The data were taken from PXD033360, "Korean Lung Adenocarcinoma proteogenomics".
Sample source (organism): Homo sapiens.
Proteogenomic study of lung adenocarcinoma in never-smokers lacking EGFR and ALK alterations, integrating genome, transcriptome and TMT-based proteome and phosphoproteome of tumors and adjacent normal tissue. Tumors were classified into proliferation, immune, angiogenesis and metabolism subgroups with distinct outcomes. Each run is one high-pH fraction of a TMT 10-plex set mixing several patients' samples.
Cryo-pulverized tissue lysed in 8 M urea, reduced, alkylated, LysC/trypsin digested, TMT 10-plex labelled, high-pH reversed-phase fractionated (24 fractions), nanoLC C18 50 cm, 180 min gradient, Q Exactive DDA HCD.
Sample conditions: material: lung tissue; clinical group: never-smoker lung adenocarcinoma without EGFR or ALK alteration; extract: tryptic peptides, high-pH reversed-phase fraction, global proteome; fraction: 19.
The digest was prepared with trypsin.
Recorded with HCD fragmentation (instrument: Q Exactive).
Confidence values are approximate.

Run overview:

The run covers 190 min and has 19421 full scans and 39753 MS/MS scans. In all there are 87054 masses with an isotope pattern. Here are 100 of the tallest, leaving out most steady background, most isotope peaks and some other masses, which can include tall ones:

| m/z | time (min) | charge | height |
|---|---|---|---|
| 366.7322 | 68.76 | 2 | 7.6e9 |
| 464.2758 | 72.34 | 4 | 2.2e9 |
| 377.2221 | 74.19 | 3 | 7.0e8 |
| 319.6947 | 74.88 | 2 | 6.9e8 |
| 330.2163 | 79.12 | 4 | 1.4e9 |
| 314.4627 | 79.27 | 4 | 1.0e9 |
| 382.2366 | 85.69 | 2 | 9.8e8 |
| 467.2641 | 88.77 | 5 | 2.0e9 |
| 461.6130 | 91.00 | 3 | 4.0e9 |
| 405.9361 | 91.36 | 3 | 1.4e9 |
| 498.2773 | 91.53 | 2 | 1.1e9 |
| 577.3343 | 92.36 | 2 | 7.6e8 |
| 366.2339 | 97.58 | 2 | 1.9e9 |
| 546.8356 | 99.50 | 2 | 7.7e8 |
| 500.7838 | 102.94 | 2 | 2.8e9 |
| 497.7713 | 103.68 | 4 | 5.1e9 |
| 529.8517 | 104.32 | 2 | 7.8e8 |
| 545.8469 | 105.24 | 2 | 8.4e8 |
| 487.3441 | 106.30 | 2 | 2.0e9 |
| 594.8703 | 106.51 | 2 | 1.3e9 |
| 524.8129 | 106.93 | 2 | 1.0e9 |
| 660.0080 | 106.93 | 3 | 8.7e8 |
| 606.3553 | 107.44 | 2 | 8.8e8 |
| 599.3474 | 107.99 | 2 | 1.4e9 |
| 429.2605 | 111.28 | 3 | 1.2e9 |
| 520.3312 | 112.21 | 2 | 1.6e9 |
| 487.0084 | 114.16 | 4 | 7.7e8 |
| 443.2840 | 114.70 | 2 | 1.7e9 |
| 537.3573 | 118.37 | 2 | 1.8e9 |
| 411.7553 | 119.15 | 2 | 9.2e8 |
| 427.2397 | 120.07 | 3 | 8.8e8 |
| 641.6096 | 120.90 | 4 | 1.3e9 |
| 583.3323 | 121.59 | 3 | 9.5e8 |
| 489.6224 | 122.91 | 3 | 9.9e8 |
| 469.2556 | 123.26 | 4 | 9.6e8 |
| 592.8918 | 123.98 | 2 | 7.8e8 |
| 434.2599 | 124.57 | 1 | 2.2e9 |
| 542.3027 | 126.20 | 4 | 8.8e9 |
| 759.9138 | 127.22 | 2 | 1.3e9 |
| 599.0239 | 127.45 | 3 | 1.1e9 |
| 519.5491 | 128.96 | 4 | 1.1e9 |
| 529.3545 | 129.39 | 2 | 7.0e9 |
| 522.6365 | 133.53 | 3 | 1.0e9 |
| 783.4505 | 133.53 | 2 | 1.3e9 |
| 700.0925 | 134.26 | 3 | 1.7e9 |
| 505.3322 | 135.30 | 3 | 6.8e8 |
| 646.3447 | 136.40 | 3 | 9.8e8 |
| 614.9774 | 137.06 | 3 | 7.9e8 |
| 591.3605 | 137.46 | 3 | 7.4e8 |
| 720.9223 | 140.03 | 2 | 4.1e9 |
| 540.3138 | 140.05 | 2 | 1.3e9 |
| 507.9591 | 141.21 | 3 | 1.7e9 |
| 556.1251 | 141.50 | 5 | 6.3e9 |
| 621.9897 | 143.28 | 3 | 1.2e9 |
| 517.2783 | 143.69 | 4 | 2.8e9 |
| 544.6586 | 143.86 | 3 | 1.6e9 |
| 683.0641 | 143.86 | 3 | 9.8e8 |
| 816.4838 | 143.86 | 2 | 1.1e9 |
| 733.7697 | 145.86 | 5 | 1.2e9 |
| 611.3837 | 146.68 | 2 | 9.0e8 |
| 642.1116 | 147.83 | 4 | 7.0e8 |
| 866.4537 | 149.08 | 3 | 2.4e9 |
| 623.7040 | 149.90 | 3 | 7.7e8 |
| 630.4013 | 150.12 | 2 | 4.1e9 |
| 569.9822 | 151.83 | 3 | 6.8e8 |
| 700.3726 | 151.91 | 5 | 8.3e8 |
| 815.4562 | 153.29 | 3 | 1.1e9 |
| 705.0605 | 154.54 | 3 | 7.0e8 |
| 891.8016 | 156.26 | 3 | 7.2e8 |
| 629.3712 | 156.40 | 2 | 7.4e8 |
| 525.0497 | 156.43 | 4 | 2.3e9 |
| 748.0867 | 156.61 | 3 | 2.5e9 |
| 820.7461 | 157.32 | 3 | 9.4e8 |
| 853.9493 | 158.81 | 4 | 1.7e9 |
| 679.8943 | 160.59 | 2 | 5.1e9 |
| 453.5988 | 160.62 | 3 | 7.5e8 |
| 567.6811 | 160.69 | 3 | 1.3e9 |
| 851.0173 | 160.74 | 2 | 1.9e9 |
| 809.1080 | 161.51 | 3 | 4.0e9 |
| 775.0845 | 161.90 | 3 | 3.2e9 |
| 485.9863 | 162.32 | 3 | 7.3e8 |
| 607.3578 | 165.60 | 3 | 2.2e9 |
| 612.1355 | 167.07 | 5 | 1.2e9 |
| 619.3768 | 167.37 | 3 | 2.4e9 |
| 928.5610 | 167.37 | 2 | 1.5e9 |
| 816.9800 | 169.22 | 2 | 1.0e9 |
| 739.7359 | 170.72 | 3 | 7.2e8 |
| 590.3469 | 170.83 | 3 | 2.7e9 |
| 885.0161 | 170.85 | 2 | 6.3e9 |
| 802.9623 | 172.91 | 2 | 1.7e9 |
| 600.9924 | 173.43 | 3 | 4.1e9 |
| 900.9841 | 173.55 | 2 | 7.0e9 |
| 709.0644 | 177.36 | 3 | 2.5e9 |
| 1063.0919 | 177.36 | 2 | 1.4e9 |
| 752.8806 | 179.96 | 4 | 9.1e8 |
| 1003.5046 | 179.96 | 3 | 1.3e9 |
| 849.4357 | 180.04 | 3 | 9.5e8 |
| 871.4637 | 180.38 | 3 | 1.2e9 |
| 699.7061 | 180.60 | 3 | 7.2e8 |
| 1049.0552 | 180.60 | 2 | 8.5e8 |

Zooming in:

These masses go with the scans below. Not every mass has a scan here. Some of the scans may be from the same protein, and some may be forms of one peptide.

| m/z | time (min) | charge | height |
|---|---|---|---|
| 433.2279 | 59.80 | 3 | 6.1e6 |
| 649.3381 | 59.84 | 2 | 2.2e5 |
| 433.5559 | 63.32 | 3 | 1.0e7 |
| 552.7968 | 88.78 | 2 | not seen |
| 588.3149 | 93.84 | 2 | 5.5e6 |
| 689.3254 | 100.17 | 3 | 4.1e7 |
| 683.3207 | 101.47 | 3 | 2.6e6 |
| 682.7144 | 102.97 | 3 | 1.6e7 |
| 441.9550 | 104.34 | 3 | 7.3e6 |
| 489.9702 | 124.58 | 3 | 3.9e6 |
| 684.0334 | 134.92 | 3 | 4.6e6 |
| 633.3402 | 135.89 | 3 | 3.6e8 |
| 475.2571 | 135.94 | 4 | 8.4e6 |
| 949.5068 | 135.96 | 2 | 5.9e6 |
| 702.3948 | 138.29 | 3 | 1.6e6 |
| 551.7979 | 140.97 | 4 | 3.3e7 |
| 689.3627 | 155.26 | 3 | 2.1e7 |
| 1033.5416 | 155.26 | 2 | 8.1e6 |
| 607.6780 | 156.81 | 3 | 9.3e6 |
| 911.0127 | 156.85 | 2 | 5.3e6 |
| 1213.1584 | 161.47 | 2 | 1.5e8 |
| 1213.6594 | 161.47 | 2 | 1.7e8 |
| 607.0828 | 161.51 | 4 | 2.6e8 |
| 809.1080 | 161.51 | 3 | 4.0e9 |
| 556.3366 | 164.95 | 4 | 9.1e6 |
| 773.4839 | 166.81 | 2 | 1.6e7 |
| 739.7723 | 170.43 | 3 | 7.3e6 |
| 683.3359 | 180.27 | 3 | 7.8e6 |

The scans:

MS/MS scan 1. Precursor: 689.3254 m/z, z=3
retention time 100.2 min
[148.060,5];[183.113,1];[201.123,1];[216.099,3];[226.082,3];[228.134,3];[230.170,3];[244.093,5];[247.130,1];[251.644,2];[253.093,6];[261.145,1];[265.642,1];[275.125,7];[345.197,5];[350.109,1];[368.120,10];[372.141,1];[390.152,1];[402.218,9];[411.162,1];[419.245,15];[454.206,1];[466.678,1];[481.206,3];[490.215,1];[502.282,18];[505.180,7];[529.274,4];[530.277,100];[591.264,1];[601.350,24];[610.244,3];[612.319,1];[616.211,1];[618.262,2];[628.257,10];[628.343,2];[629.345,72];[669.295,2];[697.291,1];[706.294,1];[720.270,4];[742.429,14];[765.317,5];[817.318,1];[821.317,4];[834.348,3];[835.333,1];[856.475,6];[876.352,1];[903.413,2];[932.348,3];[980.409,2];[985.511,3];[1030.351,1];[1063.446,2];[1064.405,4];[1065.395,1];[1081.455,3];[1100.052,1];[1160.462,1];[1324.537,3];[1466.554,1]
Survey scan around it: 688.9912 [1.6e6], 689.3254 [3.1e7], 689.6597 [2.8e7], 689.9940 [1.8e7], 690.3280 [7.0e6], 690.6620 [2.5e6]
First choice: (+229.16)-DGQVINETSQHHDDLE
Probability correct: 99%
From: Vimentin (VIM, P08670)
Ion assignments: 530.277 = b_3, 629.345 = b_4, 601.350 = a_4, 502.282 = a_3, 742.429 = b_5, 628.257 = y_5, 368.120 = internal-HDD, 402.218 = b_2, 505.180 = internal-HHDD, 275.125 = internal-HH, 253.093 = internal-HD, 856.475 = b_6, 244.093 = internal-NE, 345.197 = b_1, 148.060 = y_1, 765.317 = y_6, 228.134 = internal-QV, 226.082 = internal-NE-H2O, 230.170 = cleaved tag, 1324.537 = y_11, 481.206 = internal-HDDL, 610.244 = y_5-H2O, 985.511 = b_7, 1081.455 = y_9, 216.099 = internal-SQ, 980.409 = y_8, 903.413 = b_14++, 1063.446 = y_9-H2O, 247.130 = internal-HH-CO, 454.206 = internal-TSQH, 612.319 = b_4-NH3, 876.352 = y_7-NH3, 390.152 = internal-HHD, 261.145 = y_2, 490.215 = internal-SQHH

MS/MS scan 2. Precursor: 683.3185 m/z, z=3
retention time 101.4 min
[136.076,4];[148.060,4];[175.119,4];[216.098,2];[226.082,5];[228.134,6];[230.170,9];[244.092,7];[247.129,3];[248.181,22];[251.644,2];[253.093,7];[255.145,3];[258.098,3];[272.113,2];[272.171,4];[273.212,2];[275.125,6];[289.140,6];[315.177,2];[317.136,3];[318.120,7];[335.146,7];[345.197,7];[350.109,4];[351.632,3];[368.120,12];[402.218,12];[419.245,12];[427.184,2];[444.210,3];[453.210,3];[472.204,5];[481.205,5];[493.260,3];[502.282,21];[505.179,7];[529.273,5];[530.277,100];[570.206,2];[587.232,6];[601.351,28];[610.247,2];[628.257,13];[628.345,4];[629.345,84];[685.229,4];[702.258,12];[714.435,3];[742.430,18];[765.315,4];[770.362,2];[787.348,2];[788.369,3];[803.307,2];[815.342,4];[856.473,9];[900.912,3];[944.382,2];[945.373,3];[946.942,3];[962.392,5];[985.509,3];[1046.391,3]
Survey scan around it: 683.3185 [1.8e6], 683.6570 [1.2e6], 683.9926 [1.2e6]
First choice: no peptide assigned

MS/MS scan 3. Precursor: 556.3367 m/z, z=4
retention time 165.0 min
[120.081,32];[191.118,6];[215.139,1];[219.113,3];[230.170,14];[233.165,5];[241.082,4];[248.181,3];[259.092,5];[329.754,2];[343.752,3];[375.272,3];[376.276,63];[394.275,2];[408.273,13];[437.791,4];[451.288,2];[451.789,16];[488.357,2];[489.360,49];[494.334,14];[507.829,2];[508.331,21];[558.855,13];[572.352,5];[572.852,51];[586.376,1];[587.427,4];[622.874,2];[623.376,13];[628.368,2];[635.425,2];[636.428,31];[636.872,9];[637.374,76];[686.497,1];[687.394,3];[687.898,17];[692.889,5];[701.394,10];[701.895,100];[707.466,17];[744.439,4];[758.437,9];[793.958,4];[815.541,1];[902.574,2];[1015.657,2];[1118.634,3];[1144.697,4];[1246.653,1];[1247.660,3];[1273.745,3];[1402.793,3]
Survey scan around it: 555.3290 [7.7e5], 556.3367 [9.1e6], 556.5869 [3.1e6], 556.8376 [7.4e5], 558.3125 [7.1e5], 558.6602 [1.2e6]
First choice: (+229.16)-K(+229.16)VESLQ(+0.98)EEIAFLK(+229.16)
Probability correct: 99%
From: Vimentin (VIM, P08670)
Ion assignments: 701.895 = b_8++, 637.374 = b_7++, 376.276 = y_1, 572.852 = b_6++, 489.360 = y_2, 120.081 = F immonium, 636.428 = y_3, 508.331 = b_5++, 707.466 = y_4, 451.789 = b_4++, 230.170 = cleaved tag, 408.273 = b_3++, 758.437 = b_9++, 191.118 = internal-AF-CO, 692.889 = b_8-H2O++, 259.092 = internal-Q(+0.98)E, 241.082 = internal-Q(+0.98)E-H2O, 793.958 = b_10++, 587.427 = b_1, 1144.697 = b_6, 1402.793 = b_8, 219.113 = internal-AF, 1273.745 = b_7, 343.752 = b_2++, 902.574 = b_4, 628.368 = b_7-H2O++, 1015.657 = b_5, 815.541 = b_3, 686.497 = b_2

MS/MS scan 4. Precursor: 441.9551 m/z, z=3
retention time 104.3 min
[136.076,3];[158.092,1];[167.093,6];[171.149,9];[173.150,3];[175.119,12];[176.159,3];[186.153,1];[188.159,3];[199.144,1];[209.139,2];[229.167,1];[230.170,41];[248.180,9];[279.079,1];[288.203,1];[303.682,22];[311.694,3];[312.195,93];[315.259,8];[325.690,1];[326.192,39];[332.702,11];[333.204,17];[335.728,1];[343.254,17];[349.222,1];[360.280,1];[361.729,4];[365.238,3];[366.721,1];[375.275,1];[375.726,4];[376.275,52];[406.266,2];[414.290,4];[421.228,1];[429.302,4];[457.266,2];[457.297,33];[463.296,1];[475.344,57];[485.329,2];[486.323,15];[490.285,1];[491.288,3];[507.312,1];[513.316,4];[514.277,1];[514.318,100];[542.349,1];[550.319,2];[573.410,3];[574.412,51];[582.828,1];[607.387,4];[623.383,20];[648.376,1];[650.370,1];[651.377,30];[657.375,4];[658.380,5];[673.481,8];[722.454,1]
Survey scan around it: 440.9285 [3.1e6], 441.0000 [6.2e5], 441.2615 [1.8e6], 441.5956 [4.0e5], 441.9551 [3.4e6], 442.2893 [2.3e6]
First choice: (+229.16)-LNGHVVVK(+229.16)
Probability correct: 99%
From: Malectin (MLEC, Q14165)
Ion assignments: 514.318 = b_3, 475.344 = y_2, 376.275 = y_1, 574.412 = y_3, 230.170 = cleaved tag, 326.192 = b_4++, 457.297 = b_2, 651.377 = b_4, 623.383 = a_4, 343.254 = b_1, 486.323 = a_3, 171.149 = internal-VV-CO, 673.481 = y_4, 315.259 = a_1, 375.726 = b_5++, 429.302 = a_2, 199.144 = internal-VV, 366.721 = b_5-H2O++

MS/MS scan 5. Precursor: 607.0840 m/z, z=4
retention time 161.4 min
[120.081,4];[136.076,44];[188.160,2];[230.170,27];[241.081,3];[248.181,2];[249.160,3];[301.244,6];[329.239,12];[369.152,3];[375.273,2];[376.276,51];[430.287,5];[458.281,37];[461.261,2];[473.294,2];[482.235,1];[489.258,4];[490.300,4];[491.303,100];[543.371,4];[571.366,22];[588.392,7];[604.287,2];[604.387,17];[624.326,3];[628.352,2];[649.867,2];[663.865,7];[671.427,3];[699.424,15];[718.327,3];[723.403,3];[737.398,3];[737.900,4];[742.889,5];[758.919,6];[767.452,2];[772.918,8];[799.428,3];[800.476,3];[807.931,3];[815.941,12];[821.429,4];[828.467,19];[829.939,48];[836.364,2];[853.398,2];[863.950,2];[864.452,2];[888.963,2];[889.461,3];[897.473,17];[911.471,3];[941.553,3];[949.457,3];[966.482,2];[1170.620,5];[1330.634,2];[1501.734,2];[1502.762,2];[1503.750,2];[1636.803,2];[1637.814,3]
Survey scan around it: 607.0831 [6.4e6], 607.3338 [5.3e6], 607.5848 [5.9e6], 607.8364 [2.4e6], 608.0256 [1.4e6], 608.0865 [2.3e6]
First choice: (+229.16)-VELQELNDRFANYIDK(+229.16)
Probability correct: 99%
From: Vimentin (VIM, P08670)
Ion assignments: 491.303 = y_2, 376.276 = y_1, 829.939 = b_12++, 136.076 = Y immonium, 458.281 = b_2, 230.170 = cleaved tag, 571.366 = b_3, 828.467 = b_5, 604.387 = y_3, 699.424 = b_4, 329.239 = b_1, 772.918 = b_11++, 663.865 = b_9++, 301.244 = a_1, 430.287 = a_2, 1170.620 = b_8, 742.889 = y_10++, 821.429 = b_12-NH3++, 489.258 = internal-RFAN, 543.371 = a_3, 120.081 = F immonium, 737.900 = b_10++ isotope, 737.398 = b_10++, 941.553 = b_6, 911.471 = b_13++, 799.428 = y_11++, 671.427 = a_4, 800.476 = a_5, 864.452 = y_12++ isotope, 767.452 = y_4, 628.352 = y_8++, 473.294 = y_2-H2O, 863.950 = y_12++

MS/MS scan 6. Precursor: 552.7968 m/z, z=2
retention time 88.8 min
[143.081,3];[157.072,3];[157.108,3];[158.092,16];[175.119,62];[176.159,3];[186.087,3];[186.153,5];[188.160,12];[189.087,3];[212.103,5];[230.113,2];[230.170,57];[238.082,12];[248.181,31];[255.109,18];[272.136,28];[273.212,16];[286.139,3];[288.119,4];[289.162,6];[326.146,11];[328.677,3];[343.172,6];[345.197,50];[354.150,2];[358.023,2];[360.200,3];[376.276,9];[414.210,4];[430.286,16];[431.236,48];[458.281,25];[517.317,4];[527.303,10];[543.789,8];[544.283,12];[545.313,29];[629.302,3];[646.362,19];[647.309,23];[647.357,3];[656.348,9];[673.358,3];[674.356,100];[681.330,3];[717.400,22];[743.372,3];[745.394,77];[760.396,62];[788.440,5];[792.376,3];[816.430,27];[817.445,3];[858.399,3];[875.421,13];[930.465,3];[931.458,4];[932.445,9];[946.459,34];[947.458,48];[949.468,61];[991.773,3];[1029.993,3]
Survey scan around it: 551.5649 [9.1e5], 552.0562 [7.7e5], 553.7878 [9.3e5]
First choice: (+229.16)-DLSEAANR
Probability correct: 99%
From: Vimentin (VIM, P08670)
Ion assignments: 674.356 = b_4, 745.394 = b_5, 175.119 = y_1, 760.396 = y_7, 230.170 = cleaved tag, 345.197 = b_1, 431.236 = y_4, 545.313 = b_3, 272.136 = y_2-NH3, 816.430 = b_6, 458.281 = b_2, 647.309 = y_6, 717.400 = a_5, 646.362 = a_4, 430.286 = a_2, 158.092 = y_1-NH3, 544.283 = p-NH3++, 527.303 = b_3-H2O, 656.348 = b_4-H2O, 543.789 = p-H2O++, 289.162 = y_2, 343.172 = y_3-NH3, 788.440 = a_6, 517.317 = a_3, 414.210 = y_4-NH3, 288.119 = internal-SEA, 743.372 = y_7-NH3, 360.200 = y_3, 930.465 = b_7, 186.087 = internal-AN, 143.081 = internal-AA, 157.108 = y_1-H2O, 629.302 = y_6-H2O

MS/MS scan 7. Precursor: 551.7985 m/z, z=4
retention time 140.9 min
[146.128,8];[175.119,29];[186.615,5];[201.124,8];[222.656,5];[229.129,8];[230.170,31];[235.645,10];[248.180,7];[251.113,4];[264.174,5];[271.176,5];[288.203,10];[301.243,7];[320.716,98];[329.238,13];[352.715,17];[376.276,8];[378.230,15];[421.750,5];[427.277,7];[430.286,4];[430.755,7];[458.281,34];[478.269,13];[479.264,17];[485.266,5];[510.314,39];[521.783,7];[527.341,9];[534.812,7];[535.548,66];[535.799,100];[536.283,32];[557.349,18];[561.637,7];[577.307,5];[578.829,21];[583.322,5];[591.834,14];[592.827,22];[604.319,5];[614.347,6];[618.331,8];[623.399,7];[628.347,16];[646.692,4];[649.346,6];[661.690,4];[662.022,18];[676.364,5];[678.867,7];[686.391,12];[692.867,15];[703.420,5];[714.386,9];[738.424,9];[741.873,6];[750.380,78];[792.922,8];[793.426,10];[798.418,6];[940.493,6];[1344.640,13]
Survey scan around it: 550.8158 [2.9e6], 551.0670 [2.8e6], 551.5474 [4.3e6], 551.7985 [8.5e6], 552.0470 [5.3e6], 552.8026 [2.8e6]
First choice: (+229.16)-VEVERDNLAEDIM(+15.99)RLR via the M+1 peak
Probability correct: 99%
From: Vimentin (VIM, P08670)
Ion assignments: 535.799 = p-CH4SO++++ isotope, 320.716 = y_5-CH4SO++, 750.380 = b_11++, 535.548 = p-CH4SO++++, 458.281 = b_2, 536.283 = b_7++, 230.170 = cleaved tag, 175.119 = y_1, 592.827 = b_8++, 557.349 = b_3, 479.264 = b_6++, 352.715 = y_5++, 628.347 = b_9++, 692.867 = b_10++, 329.238 = b_1, 686.391 = b_4, 288.203 = y_2, 527.341 = y_4-CH4SO, 301.243 = a_1, 427.277 = y_3-NH3, 940.493 = b_6-NH3, 741.873 = b_11-NH3++, 222.656 = y_3++, 271.176 = y_2-NH3, 421.750 = b_5++, 430.286 = a_2

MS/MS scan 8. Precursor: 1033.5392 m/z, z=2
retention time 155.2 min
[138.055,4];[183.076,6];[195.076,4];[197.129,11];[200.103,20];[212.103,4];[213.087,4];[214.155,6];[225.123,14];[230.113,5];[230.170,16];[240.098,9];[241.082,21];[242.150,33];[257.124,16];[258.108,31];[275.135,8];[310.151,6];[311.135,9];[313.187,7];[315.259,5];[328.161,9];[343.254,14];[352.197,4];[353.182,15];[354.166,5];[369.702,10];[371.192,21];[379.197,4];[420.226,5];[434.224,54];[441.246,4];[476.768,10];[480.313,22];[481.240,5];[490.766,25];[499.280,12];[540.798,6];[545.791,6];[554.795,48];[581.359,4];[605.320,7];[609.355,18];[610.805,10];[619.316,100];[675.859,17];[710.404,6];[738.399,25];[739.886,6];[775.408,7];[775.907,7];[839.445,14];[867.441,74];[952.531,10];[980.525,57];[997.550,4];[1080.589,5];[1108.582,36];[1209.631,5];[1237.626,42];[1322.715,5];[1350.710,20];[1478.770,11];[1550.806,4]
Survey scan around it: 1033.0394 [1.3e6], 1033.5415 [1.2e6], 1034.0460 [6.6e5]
First choice: (+229.16)-LHEEEIQELQAQIQE
Probability correct: 90%
From: Vimentin (VIM, P08670)
Ion assignments: 619.316 = b_8++, 867.441 = b_5, 980.525 = b_6, 554.795 = b_7++, 1237.626 = b_8, 1108.582 = b_7, 242.150 = internal-IQ, 258.108 = y_2-H2O, 738.399 = b_4, 480.313 = b_2, 371.192 = y_3-H2O, 1350.710 = b_9, 200.103 = internal-QA, 609.355 = b_3, 675.859 = b_9++, 230.170 = cleaved tag, 343.254 = b_1, 839.445 = a_5, 1478.770 = b_10, 610.805 = b_8-NH3++, 952.531 = a_6, 328.161 = internal-QAQ, 775.907 = b_11++ isotope, 775.408 = b_11++, 313.187 = internal-LQA, 214.155 = internal-IQ-CO, 739.886 = b_10++, 710.404 = a_4, 545.791 = b_7-H2O++, 1209.631 = a_8, 315.259 = a_1, 1322.715 = a_9, 1080.589 = a_7, 581.359 = a_3, 441.246 = internal-LQAQ

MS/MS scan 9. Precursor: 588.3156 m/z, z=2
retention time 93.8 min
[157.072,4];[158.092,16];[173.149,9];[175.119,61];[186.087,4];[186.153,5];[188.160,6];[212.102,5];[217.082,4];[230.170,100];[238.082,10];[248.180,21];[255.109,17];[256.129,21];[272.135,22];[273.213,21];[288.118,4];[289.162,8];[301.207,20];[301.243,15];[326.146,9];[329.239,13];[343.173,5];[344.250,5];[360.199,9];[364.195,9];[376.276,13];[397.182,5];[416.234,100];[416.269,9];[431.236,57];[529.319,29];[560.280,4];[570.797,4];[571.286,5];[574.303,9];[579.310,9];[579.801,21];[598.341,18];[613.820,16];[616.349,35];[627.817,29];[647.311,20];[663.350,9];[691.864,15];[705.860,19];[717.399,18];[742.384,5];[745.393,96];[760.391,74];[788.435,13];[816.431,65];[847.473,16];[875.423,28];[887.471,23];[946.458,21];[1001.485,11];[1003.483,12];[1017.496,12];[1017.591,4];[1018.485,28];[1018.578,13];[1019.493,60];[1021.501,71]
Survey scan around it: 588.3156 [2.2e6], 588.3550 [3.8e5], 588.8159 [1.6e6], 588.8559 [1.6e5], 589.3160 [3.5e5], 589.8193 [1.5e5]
Relative to scan 6, this peptide measures about 71.04 Da heavier. Recurring here: that scan's y_1, y_2, y_3, y_4, y_6 and y_7. Moved by the same mass: scan 6's b_1 to 416.234 (b_2 here), b_2 to 529.319 (b_3 here), b_3 to 616.349 (b_4 here), b_4 to 745.393 (b_5 here), b_5 to 816.431 (b_6 here).
First choice: (+229.16)-ADLSEAANR
Probability correct: 99%
From: Vimentin (VIM, P08670)
Ion assignments: 230.170 = cleaved tag, 416.234 = b_2, 745.393 = b_5, 760.391 = y_7, 816.431 = b_6, 175.119 = y_1, 431.236 = y_4, 616.349 = b_4, 529.319 = b_3, 875.423 = y_8, 887.471 = b_7, 272.135 = y_2-NH3, 579.801 = p-NH3++, 273.213 = a_1, 647.311 = y_6, 301.207 = b_1, 598.341 = b_4-H2O, 717.399 = a_5, 158.092 = y_1-NH3, 788.435 = a_6, 579.310 = p-H2O++, 360.199 = y_3, 289.162 = y_2, 742.384 = y_7-H2O, 343.173 = y_3-NH3, 186.087 = internal-AN, 217.082 = internal-SE, 288.118 = internal-SEA, 560.280 = y_5

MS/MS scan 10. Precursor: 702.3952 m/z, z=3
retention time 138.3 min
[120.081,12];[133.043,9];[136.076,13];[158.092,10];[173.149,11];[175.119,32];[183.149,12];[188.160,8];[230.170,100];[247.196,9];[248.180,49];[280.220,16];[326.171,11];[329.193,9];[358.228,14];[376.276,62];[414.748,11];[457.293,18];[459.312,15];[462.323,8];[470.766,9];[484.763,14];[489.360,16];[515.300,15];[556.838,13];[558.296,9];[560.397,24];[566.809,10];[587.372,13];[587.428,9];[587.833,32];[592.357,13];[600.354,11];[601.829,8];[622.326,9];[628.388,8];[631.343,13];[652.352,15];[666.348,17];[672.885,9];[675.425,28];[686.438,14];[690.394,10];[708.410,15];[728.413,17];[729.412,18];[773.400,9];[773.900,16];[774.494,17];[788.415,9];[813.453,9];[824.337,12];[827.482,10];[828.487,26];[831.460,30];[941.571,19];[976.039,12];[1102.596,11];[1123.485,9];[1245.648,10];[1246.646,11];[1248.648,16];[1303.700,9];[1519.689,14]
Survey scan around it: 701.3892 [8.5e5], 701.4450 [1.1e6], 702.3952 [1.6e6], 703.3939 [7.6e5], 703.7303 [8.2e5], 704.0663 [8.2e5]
First choice: (+229.16)-RQVQSLTC(+57.02)EVDALK(+229.16)
Probability correct: 99%
From: Vimentin (VIM, P08670)
Ion assignments: 230.170 = cleaved tag, 376.276 = y_1, 675.425 = y_4, 828.487 = b_5, 560.397 = y_3, 941.571 = b_6, 774.494 = y_5, 666.348 = b_9++, 489.360 = y_2, 773.900 = b_11++ isotope, 414.748 = b_5++, 773.400 = b_11++, 133.043 = C(cam) immonium, 601.829 = b_8++

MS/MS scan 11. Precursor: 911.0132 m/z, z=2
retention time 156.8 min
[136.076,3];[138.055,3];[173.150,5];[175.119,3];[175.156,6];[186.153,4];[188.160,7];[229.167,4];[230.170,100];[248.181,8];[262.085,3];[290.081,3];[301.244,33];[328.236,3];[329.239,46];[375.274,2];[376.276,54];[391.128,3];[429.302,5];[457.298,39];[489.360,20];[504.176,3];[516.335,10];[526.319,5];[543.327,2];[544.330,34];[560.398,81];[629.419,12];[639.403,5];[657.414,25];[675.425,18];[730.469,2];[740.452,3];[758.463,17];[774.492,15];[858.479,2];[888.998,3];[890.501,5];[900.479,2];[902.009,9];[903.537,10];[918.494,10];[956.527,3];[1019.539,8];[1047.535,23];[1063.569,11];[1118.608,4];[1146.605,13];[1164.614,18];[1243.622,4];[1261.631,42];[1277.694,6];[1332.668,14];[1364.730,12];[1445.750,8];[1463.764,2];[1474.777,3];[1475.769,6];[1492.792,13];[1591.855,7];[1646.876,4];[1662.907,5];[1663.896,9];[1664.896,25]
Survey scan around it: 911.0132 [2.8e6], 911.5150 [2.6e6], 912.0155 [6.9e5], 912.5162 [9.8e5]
Against scan 10, this peptide measures about 284.15 Da lighter. The peaks in common include that scan's y_1, y_2, y_3, y_4 and y_5. Moved by the same mass: scan 10's b_5 to 544.330 (b_3 here), b_6 to 657.414 (b_4 here).
First choice: (+229.16)-VQSLTC(+57.02)EVDALK(+229.16)
Probability correct: 99%
From: Vimentin (VIM, P08670)
Ion assignments: 230.170 = cleaved tag, 560.398 = y_3, 376.276 = y_1, 329.239 = b_1, 1261.631 = b_9, 457.298 = b_2, 544.330 = b_3, 301.244 = a_1, 657.414 = b_4, 1047.535 = b_7, 489.360 = y_2, 1164.614 = y_8, 675.425 = y_4, 758.463 = b_5, 774.492 = y_5, 1332.668 = b_10, 1492.792 = y_11, 1146.605 = b_8, 629.419 = a_4, 1364.730 = y_10, 1063.569 = y_7, 516.335 = a_3, 903.537 = y_6, 918.494 = b_6, 902.009 = p-H2O++, 1445.750 = b_11, 1019.539 = a_7, 1277.694 = y_9, 1475.769 = y_11-NH3, 429.302 = a_2, 526.319 = b_3-H2O, 639.403 = b_4-H2O, 890.501 = a_6, 1118.608 = a_8, 1243.622 = b_9-H2O, 740.452 = b_5-H2O, 290.081 = internal-C(+57.02)E, 504.176 = internal-C(+57.02)EVD, 1474.777 = y_11-H2O, 262.085 = internal-TC(+57.02), 391.128 = internal-TC(+57.02)E, 900.479 = b_6-H2O, 730.469 = a_5

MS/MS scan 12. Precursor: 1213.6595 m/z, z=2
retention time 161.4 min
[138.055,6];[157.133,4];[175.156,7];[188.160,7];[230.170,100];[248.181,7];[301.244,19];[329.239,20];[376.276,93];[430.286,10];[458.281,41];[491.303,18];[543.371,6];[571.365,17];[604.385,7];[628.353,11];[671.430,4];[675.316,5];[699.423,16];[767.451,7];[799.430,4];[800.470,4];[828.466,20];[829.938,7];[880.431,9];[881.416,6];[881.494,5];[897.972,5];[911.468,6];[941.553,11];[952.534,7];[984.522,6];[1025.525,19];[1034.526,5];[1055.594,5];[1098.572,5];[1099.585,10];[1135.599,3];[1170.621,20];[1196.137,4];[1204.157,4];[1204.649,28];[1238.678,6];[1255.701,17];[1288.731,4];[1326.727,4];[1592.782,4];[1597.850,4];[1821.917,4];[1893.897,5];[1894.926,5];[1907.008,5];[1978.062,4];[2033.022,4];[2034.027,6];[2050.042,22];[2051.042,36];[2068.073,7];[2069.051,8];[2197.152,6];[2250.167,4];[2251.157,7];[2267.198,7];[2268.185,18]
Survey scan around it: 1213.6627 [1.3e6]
First choice: (+229.16)-VELQELNDRFANYIDK(+229.16) via the M+1 peak
Probability correct: 99%
From: Vimentin (VIM, P08670)
Ion assignments: 230.170 = cleaved tag, 376.276 = y_1, 458.281 = b_2, 2051.042 = b_15 isotope, 1204.649 = p-NH3++, 2050.042 = b_15, 329.239 = b_1, 1170.621 = b_8, 828.466 = b_5, 301.244 = a_1, 1025.525 = b_15++, 491.303 = y_2, 1255.701 = y_8, 571.365 = b_3, 699.423 = b_4, 941.553 = b_6, 628.353 = y_8++, 430.286 = a_2, 767.451 = y_4, 829.938 = b_12++, 952.534 = y_6, 604.385 = y_3, 543.371 = a_3, 984.522 = y_14++, 1238.678 = y_8-NH3, 911.468 = b_13++, 2034.027 = b_15-NH3 isotope, 1055.594 = b_7, 881.494 = y_5, 800.470 = a_5, 671.430 = a_4, 1597.850 = y_11, 2033.022 = b_15-NH3, 799.430 = y_11++, 1821.917 = b_13, 1204.157 = p-H2O++, 1326.727 = b_9

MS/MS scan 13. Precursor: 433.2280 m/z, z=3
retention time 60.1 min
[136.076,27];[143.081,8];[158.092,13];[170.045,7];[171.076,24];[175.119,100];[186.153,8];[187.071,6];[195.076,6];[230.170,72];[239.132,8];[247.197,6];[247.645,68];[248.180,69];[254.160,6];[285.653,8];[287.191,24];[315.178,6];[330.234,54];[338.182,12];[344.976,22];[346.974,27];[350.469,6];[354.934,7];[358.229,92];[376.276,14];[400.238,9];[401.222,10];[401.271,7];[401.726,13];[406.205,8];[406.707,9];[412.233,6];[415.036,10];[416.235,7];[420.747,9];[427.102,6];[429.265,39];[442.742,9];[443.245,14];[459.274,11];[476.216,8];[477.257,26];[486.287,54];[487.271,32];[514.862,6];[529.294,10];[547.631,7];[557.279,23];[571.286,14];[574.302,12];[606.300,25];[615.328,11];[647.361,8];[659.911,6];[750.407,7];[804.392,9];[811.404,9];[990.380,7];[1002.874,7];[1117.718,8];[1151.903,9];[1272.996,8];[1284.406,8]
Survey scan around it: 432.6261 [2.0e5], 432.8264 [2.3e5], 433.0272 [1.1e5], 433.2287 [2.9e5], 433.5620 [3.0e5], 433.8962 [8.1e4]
First choice: (+229.16)-QESTEYRR
Probability correct: 90%
From: Vimentin (VIM, P08670)
Ion assignments: 175.119 = y_1, 358.229 = b_1, 230.170 = cleaved tag, 247.645 = y_3++, 330.234 = a_1, 487.271 = b_2, 136.076 = Y immonium, 477.257 = y_3-NH3, 606.300 = y_4-NH3, 557.279 = b_3-NH3, 158.092 = y_1-NH3, 574.302 = b_3, 459.274 = a_2, 811.404 = y_6, 804.392 = b_5, 406.205 = y_6++, 239.132 = y_3-NH3++

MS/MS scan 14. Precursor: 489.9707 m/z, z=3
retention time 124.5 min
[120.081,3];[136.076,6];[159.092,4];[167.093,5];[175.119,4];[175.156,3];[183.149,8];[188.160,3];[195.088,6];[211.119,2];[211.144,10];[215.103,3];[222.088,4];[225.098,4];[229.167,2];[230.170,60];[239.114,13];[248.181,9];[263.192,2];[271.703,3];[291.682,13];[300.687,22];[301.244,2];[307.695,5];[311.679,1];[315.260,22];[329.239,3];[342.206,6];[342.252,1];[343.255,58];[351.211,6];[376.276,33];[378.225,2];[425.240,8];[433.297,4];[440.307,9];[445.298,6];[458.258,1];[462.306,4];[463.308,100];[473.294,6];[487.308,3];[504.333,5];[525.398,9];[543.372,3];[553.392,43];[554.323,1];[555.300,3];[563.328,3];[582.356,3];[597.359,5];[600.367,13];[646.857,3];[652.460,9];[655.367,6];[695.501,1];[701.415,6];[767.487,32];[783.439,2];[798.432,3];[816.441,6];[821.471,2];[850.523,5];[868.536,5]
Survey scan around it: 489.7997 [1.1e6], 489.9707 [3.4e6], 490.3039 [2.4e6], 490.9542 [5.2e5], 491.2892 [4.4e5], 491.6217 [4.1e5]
First choice: (+229.16)-LPLVDTHSK(+229.16)
Probability correct: 99%
From: Vimentin (VIM, P08670)
Ion assignments: 463.308 = y_2, 230.170 = cleaved tag, 343.255 = b_1, 553.392 = b_3, 376.276 = y_1, 767.487 = b_5, 300.687 = y_3++, 315.260 = a_1, 239.114 = internal-TH, 291.682 = y_3-H2O++, 600.367 = y_3, 211.144 = internal-PL, 652.460 = b_4, 525.398 = a_3, 440.307 = b_2, 425.240 = internal-PLVD, 183.149 = internal-PL-CO, 445.298 = y_2-H2O, 351.211 = y_4++, 701.415 = y_4, 816.441 = y_5, 342.206 = y_4-H2O++, 850.523 = b_6-H2O, 868.536 = b_6, 225.098 = internal-HS, 563.328 = y_8++, 582.356 = y_3-H2O, 215.103 = internal-VD, 798.432 = y_5-H2O, 211.119 = internal-TH-CO, 458.258 = y_6++, 554.323 = y_8-H2O++

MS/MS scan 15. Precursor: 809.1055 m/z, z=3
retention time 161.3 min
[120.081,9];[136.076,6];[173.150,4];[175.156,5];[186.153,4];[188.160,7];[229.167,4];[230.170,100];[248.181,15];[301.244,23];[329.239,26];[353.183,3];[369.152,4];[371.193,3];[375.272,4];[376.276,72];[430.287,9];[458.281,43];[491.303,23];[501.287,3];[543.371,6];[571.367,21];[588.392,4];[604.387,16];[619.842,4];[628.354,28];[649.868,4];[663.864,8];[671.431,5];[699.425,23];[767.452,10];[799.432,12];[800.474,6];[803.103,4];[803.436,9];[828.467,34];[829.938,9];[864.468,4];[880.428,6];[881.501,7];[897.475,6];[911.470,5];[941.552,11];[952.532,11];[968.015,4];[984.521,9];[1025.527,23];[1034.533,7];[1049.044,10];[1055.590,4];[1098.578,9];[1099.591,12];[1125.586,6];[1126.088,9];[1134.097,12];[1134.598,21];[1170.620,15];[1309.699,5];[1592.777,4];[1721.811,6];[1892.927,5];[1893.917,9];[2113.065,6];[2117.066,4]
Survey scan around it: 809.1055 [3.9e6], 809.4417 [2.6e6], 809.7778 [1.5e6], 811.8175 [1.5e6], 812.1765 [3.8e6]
The same neutral mass as scan 5, in a different charge state and at about the same time. Recurring here: scan 5's b_12++, b_13++, y_1, y_2, y_3, y_4, y_8++ and y_11++.
First choice: (+229.16)-VELQELNDRFANYIDK(+229.16)
Probability correct: 99%
From: Vimentin (VIM, P08670)
Ion assignments: 230.170 = cleaved tag, 376.276 = y_1, 458.281 = b_2, 828.467 = b_5, 628.354 = y_8++, 329.239 = b_1, 491.303 = y_2, 301.244 = a_1, 699.425 = b_4, 1025.527 = b_15++, 571.367 = b_3, 604.387 = y_3, 1170.620 = b_8, 799.432 = y_11++, 1099.591 = y_7, 941.552 = b_6, 952.532 = y_6, 767.452 = y_4, 1049.044 = y_15++, 120.081 = F immonium, 829.938 = b_12++, 430.287 = a_2, 803.436 = p-NH3+++, 984.521 = y_14++, 663.864 = b_9++, 881.501 = y_5, 136.076 = Y immonium, 800.474 = a_5, 543.371 = a_3, 1309.699 = b_9-NH3, 671.431 = a_4, 911.470 = b_13++, 864.468 = y_5-NH3, 1055.590 = b_7, 619.842 = y_8-NH3++, 968.015 = b_14++, 803.103 = p-H2O+++, 371.193 = internal-ELQ, 353.183 = internal-ELQ-H2O

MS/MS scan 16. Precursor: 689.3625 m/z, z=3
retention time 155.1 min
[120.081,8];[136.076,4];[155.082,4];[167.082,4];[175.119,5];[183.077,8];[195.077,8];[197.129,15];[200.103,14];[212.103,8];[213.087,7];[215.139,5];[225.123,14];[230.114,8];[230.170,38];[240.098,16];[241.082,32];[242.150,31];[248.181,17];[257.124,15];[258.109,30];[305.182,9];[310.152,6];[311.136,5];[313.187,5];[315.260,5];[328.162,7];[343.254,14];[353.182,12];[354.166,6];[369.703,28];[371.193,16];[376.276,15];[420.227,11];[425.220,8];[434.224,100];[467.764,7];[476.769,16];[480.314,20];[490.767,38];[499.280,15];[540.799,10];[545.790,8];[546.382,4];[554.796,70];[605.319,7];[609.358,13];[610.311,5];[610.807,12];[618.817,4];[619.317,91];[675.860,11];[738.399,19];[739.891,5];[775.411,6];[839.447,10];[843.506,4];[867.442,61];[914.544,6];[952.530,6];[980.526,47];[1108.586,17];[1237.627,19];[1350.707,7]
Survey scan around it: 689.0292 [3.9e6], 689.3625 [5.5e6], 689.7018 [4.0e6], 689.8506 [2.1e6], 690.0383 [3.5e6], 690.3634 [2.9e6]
Same neutral mass as scan 8, at another charge and at about the same time. The peaks in common include scan 8's b_7, b_7++, b_8, b_8++, b_9, b_9++, b_10++ and b_11++.
First choice: (+229.16)-LHEEEIQELQAQIQE
Probability correct: 90%
From: Vimentin (VIM, P08670)
Ion assignments: 434.224 = b_5++, 619.317 = b_8++, 554.796 = b_7++, 867.442 = b_5, 980.526 = b_6, 490.767 = b_6++, 230.170 = cleaved tag, 242.150 = internal-IQ, 258.109 = y_2-H2O, 369.703 = b_4++, 480.314 = b_2, 1237.627 = b_8, 738.399 = b_4, 1108.586 = b_7, 371.193 = y_3-H2O, 200.103 = internal-QA, 343.254 = b_1, 609.358 = b_3, 610.807 = b_8-NH3++, 675.860 = b_9++, 839.447 = a_5, 305.182 = b_3++, 545.790 = b_7-H2O++, 425.220 = b_5-H2O++, 328.162 = internal-QAQ, 1350.707 = b_9, 952.530 = a_6, 775.411 = b_11++, 315.260 = a_1, 313.187 = internal-LQA, 610.311 = b_8-H2O++, 739.891 = b_10++

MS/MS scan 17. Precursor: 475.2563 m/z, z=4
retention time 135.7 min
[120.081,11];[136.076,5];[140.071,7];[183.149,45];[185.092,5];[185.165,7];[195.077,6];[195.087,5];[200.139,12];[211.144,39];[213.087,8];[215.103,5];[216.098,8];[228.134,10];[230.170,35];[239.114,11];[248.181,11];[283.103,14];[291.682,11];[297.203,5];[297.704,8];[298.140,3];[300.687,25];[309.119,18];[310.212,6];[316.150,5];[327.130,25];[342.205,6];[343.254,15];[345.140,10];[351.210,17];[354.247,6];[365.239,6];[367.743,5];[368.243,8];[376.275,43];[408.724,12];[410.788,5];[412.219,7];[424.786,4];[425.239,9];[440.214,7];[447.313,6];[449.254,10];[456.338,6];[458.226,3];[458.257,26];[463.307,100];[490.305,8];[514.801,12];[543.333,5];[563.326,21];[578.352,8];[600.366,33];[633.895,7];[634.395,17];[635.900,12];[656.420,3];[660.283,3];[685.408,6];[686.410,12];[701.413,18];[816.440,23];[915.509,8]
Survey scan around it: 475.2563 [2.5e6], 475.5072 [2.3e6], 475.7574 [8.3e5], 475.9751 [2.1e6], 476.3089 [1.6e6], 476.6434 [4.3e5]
Against scan 14, the neutral mass is about 430.11 Da heavier. The peaks in common include scan 14's y_2, y_3, y_3++, y_4, y_4++, y_5, y_6++ and y_8++.
First choice: ETNLDSLPLVDTHSK(+229.16)
Probability correct: 99%
From: Vimentin (VIM, P08670)
Ion assignments: 463.307 = y_2, 183.149 = internal-LP-CO, 376.275 = y_1, 211.144 = internal-LP, 230.170 = cleaved tag, 600.366 = y_3, 458.257 = y_6++, 300.687 = y_3++, 327.130 = b_3-H2O, 816.440 = y_5, 563.326 = y_8++, 701.413 = y_4, 351.210 = y_4++, 514.801 = y_7++, 408.724 = y_5++, 200.139 = internal-NL-CO, 291.682 = y_3-H2O++, 239.114 = internal-TH, 228.134 = internal-NL, 449.254 = y_6-H2O++, 345.140 = b_3, 425.239 = internal-PLVD, 213.087 = b_2-H2O, 216.098 = internal-TN, 915.509 = y_6, 440.214 = b_4-H2O, 342.205 = y_4-H2O++, 310.212 = internal-PLV, 316.150 = internal-LDS, 215.103 = internal-VD, 660.283 = b_6, 298.140 = internal-LDS-H2O, 458.226 = b_4

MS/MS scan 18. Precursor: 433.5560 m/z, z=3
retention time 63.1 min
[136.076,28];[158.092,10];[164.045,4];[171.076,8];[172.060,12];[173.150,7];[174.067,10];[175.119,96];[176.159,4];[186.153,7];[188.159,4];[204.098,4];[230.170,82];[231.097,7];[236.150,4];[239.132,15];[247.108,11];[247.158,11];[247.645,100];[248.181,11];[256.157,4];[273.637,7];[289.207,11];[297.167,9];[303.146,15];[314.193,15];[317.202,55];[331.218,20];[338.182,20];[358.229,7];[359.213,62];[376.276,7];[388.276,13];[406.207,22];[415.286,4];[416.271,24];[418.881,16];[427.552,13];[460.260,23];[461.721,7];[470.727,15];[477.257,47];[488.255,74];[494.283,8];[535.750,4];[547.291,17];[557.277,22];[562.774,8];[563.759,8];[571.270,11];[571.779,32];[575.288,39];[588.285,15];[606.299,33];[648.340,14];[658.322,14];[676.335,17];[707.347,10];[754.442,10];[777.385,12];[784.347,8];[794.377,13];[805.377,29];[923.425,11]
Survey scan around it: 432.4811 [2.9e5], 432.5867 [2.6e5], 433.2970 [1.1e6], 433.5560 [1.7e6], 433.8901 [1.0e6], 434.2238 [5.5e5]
Against scan 13, the neutral mass is about 0.98 Da heavier. Recurring here: that scan's y_1, y_3++ and y_6++. Shifted by that mass: that scan's b_1 to 359.213, b_2 to 488.255, b_3 to 575.288, b_5 to 805.377.
First choice: (+229.16)-Q(+0.98)ESTEYRR
Probability correct: 99%
From: Vimentin (VIM, P08670)
Ion assignments: 247.645 = y_3++, 175.119 = y_1, 230.170 = cleaved tag, 488.255 = b_2, 359.213 = b_1, 477.257 = y_3-NH3, 575.288 = b_3, 606.299 = y_4-NH3, 805.377 = b_5, 136.076 = Y immonium, 460.260 = a_2, 406.207 = y_6++, 557.277 = b_3-H2O, 331.218 = y_2, 547.291 = a_3, 676.335 = b_4, 239.132 = y_3-NH3++, 470.727 = y_7++, 314.193 = y_2-NH3, 658.322 = b_4-H2O, 648.340 = a_4, 794.377 = y_6-NH3, 427.552 = p-H2O+++, 777.385 = a_5, 923.425 = y_7-NH3, 707.347 = y_5-NH3, 158.092 = y_1-NH3, 562.774 = b_7++, 494.283 = y_3, 461.721 = y_7-H2O++, 231.097 = internal-TE

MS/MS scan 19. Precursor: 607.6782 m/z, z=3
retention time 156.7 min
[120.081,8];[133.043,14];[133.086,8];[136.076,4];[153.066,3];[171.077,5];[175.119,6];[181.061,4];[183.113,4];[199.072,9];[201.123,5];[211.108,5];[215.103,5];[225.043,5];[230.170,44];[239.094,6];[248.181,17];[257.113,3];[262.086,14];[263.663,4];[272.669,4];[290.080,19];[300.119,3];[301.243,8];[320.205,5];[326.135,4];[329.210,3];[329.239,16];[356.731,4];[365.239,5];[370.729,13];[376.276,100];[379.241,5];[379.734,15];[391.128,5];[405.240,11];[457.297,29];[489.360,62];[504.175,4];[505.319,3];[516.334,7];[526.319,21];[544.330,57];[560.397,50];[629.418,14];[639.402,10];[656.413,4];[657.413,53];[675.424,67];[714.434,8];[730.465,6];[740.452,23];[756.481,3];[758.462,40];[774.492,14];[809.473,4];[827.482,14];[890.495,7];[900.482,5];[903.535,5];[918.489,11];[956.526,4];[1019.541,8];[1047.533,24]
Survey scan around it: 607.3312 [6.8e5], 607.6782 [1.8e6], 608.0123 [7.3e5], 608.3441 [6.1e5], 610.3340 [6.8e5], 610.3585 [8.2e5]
Same neutral mass as scan 11, in a different charge state and at about the same time. The peaks in common include that scan's b_6, b_7, y_1, y_2, y_3, y_4, y_5 and y_6.
First choice: (+229.16)-VQSLTC(+57.02)EVDALK(+229.16)
Probability correct: 99%
From: Vimentin (VIM, P08670)
Ion assignments: 376.276 = y_1, 675.424 = y_4, 489.360 = y_2, 544.330 = b_3, 657.413 = b_4, 560.397 = y_3, 230.170 = cleaved tag, 758.462 = b_5, 457.297 = b_2, 1047.533 = b_7, 740.452 = b_5-H2O, 526.319 = b_3-H2O, 290.080 = internal-C(+57.02)E, 329.239 = b_1, 262.086 = internal-TC(+57.02), 629.418 = a_4, 774.492 = y_5, 133.043 = C(cam) immonium, 918.489 = b_6, 639.402 = b_4-H2O, 1019.541 = a_7, 301.243 = a_1, 890.495 = a_6, 516.334 = a_3, 730.465 = a_5, 215.103 = internal-VD, 900.482 = b_6-H2O, 391.128 = internal-TC(+57.02)E, 903.535 = y_6, 201.123 = internal-SL, 504.175 = internal-C(+57.02)EVD, 183.113 = internal-SL-H2O, 329.210 = y_4-H2O++, 756.481 = y_5-H2O

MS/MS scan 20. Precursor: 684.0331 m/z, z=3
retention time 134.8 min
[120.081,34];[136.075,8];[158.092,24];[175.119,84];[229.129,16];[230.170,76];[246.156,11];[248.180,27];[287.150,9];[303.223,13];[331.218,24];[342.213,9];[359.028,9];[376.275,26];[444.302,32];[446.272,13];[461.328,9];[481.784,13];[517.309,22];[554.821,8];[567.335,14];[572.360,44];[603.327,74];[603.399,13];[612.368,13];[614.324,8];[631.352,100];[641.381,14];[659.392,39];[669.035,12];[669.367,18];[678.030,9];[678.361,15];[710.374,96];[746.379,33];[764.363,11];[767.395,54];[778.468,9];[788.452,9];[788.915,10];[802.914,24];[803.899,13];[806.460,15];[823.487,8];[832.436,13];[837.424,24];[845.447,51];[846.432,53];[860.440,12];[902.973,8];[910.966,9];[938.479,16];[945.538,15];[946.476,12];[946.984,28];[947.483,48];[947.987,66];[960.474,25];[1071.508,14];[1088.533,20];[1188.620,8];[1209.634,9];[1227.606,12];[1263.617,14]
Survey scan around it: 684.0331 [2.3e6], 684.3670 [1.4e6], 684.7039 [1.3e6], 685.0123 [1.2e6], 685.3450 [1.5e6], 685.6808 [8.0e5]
First choice: (+229.16)-TLQSFRQDVDNASLAR
Probability correct: 99%
From: Vimentin (VIM, P08670)
Ion assignments: 631.352 = y_6, 710.374 = b_10++, 175.119 = y_1, 230.170 = cleaved tag, 603.327 = b_8++, 767.395 = b_11++, 846.432 = b_13++, 845.447 = y_8, 572.360 = b_3, 659.392 = b_4, 120.081 = F immonium, 746.379 = y_7, 444.302 = b_2, 960.474 = y_9, 837.424 = b_13-H2O++, 331.218 = b_1, 158.092 = y_1-NH3, 802.914 = b_12++, 517.309 = y_5, 1088.533 = y_10, 229.129 = y_2-NH3, 806.460 = b_5, 678.361 = p-NH3+++, 945.538 = b_6-NH3, 1071.508 = y_10-NH3, 641.381 = b_4-H2O, 446.272 = y_4, 303.223 = a_1, 481.784 = b_6++, 803.899 = y_14++, 1227.606 = y_11-NH3, 860.440 = y_15++, 246.156 = y_2, 778.468 = a_5, 342.213 = y_3-NH3, 788.452 = b_5-H2O, 678.030 = p-H2O+++, 902.973 = b_14++, 1188.620 = b_8-NH3, 614.324 = y_6-NH3

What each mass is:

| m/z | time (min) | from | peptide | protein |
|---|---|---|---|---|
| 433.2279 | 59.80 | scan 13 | (+229.16)-QESTEYRR | VIM |
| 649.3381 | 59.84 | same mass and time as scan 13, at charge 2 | (+229.16)-QESTEYRR | VIM |
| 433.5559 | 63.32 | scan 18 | (+229.16)-Q(+0.98)ESTEYRR | VIM |
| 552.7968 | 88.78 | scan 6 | (+229.16)-DLSEAANR | VIM |
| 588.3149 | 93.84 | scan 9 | (+229.16)-ADLSEAANR | VIM |
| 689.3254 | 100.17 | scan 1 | (+229.16)-DGQVINETSQHHDDLE | VIM |
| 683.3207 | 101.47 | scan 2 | not assigned | - |
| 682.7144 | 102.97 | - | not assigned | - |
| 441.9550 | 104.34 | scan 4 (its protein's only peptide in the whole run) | (+229.16)-LNGHVVVK(+229.16) | MLEC (rests on one peptide) |
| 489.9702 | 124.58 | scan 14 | (+229.16)-LPLVDTHSK(+229.16) | VIM |
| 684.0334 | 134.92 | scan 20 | (+229.16)-TLQSFRQDVDNASLAR | VIM |
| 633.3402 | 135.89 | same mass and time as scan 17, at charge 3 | ETNLDSLPLVDTHSK(+229.16) | VIM |
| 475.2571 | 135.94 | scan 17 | ETNLDSLPLVDTHSK(+229.16) | VIM |
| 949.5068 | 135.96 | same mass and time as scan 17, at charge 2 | ETNLDSLPLVDTHSK(+229.16) | VIM |
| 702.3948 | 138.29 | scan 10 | (+229.16)-RQVQSLTC(+57.02)EVDALK(+229.16) | VIM |
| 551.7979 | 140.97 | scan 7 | (+229.16)-VEVERDNLAEDIM(+15.99)RLR via the M+1 peak | VIM |
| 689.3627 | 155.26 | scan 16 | (+229.16)-LHEEEIQELQAQIQE | VIM |
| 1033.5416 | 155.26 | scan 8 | (+229.16)-LHEEEIQELQAQIQE | VIM |
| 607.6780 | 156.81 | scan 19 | (+229.16)-VQSLTC(+57.02)EVDALK(+229.16) | VIM |
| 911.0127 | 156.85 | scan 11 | (+229.16)-VQSLTC(+57.02)EVDALK(+229.16) | VIM |
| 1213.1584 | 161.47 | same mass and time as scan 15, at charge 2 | (+229.16)-VELQELNDRFANYIDK(+229.16) | VIM |
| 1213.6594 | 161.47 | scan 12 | (+229.16)-VELQELNDRFANYIDK(+229.16) via the M+1 peak | VIM |
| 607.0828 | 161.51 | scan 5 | (+229.16)-VELQELNDRFANYIDK(+229.16) | VIM |
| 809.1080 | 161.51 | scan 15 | (+229.16)-VELQELNDRFANYIDK(+229.16) | VIM |
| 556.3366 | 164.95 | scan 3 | (+229.16)-K(+229.16)VESLQ(+0.98)EEIAFLK(+229.16) | VIM |
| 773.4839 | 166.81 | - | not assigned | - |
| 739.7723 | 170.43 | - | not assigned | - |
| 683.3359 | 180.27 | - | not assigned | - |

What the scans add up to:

- Scans 1, 3, 5, 6, 7, 8, 9, 10, 11, 12, 13, 14, 15, 16, 17, 18, 19 and 20: 13 peptides of Vimentin (VIM, P08670). These scans cover residues 105-120, 171-186, 202-217, 223-235, 237-251, 296-304, 314-334, 425-439 and 451-466 of its 466 residues.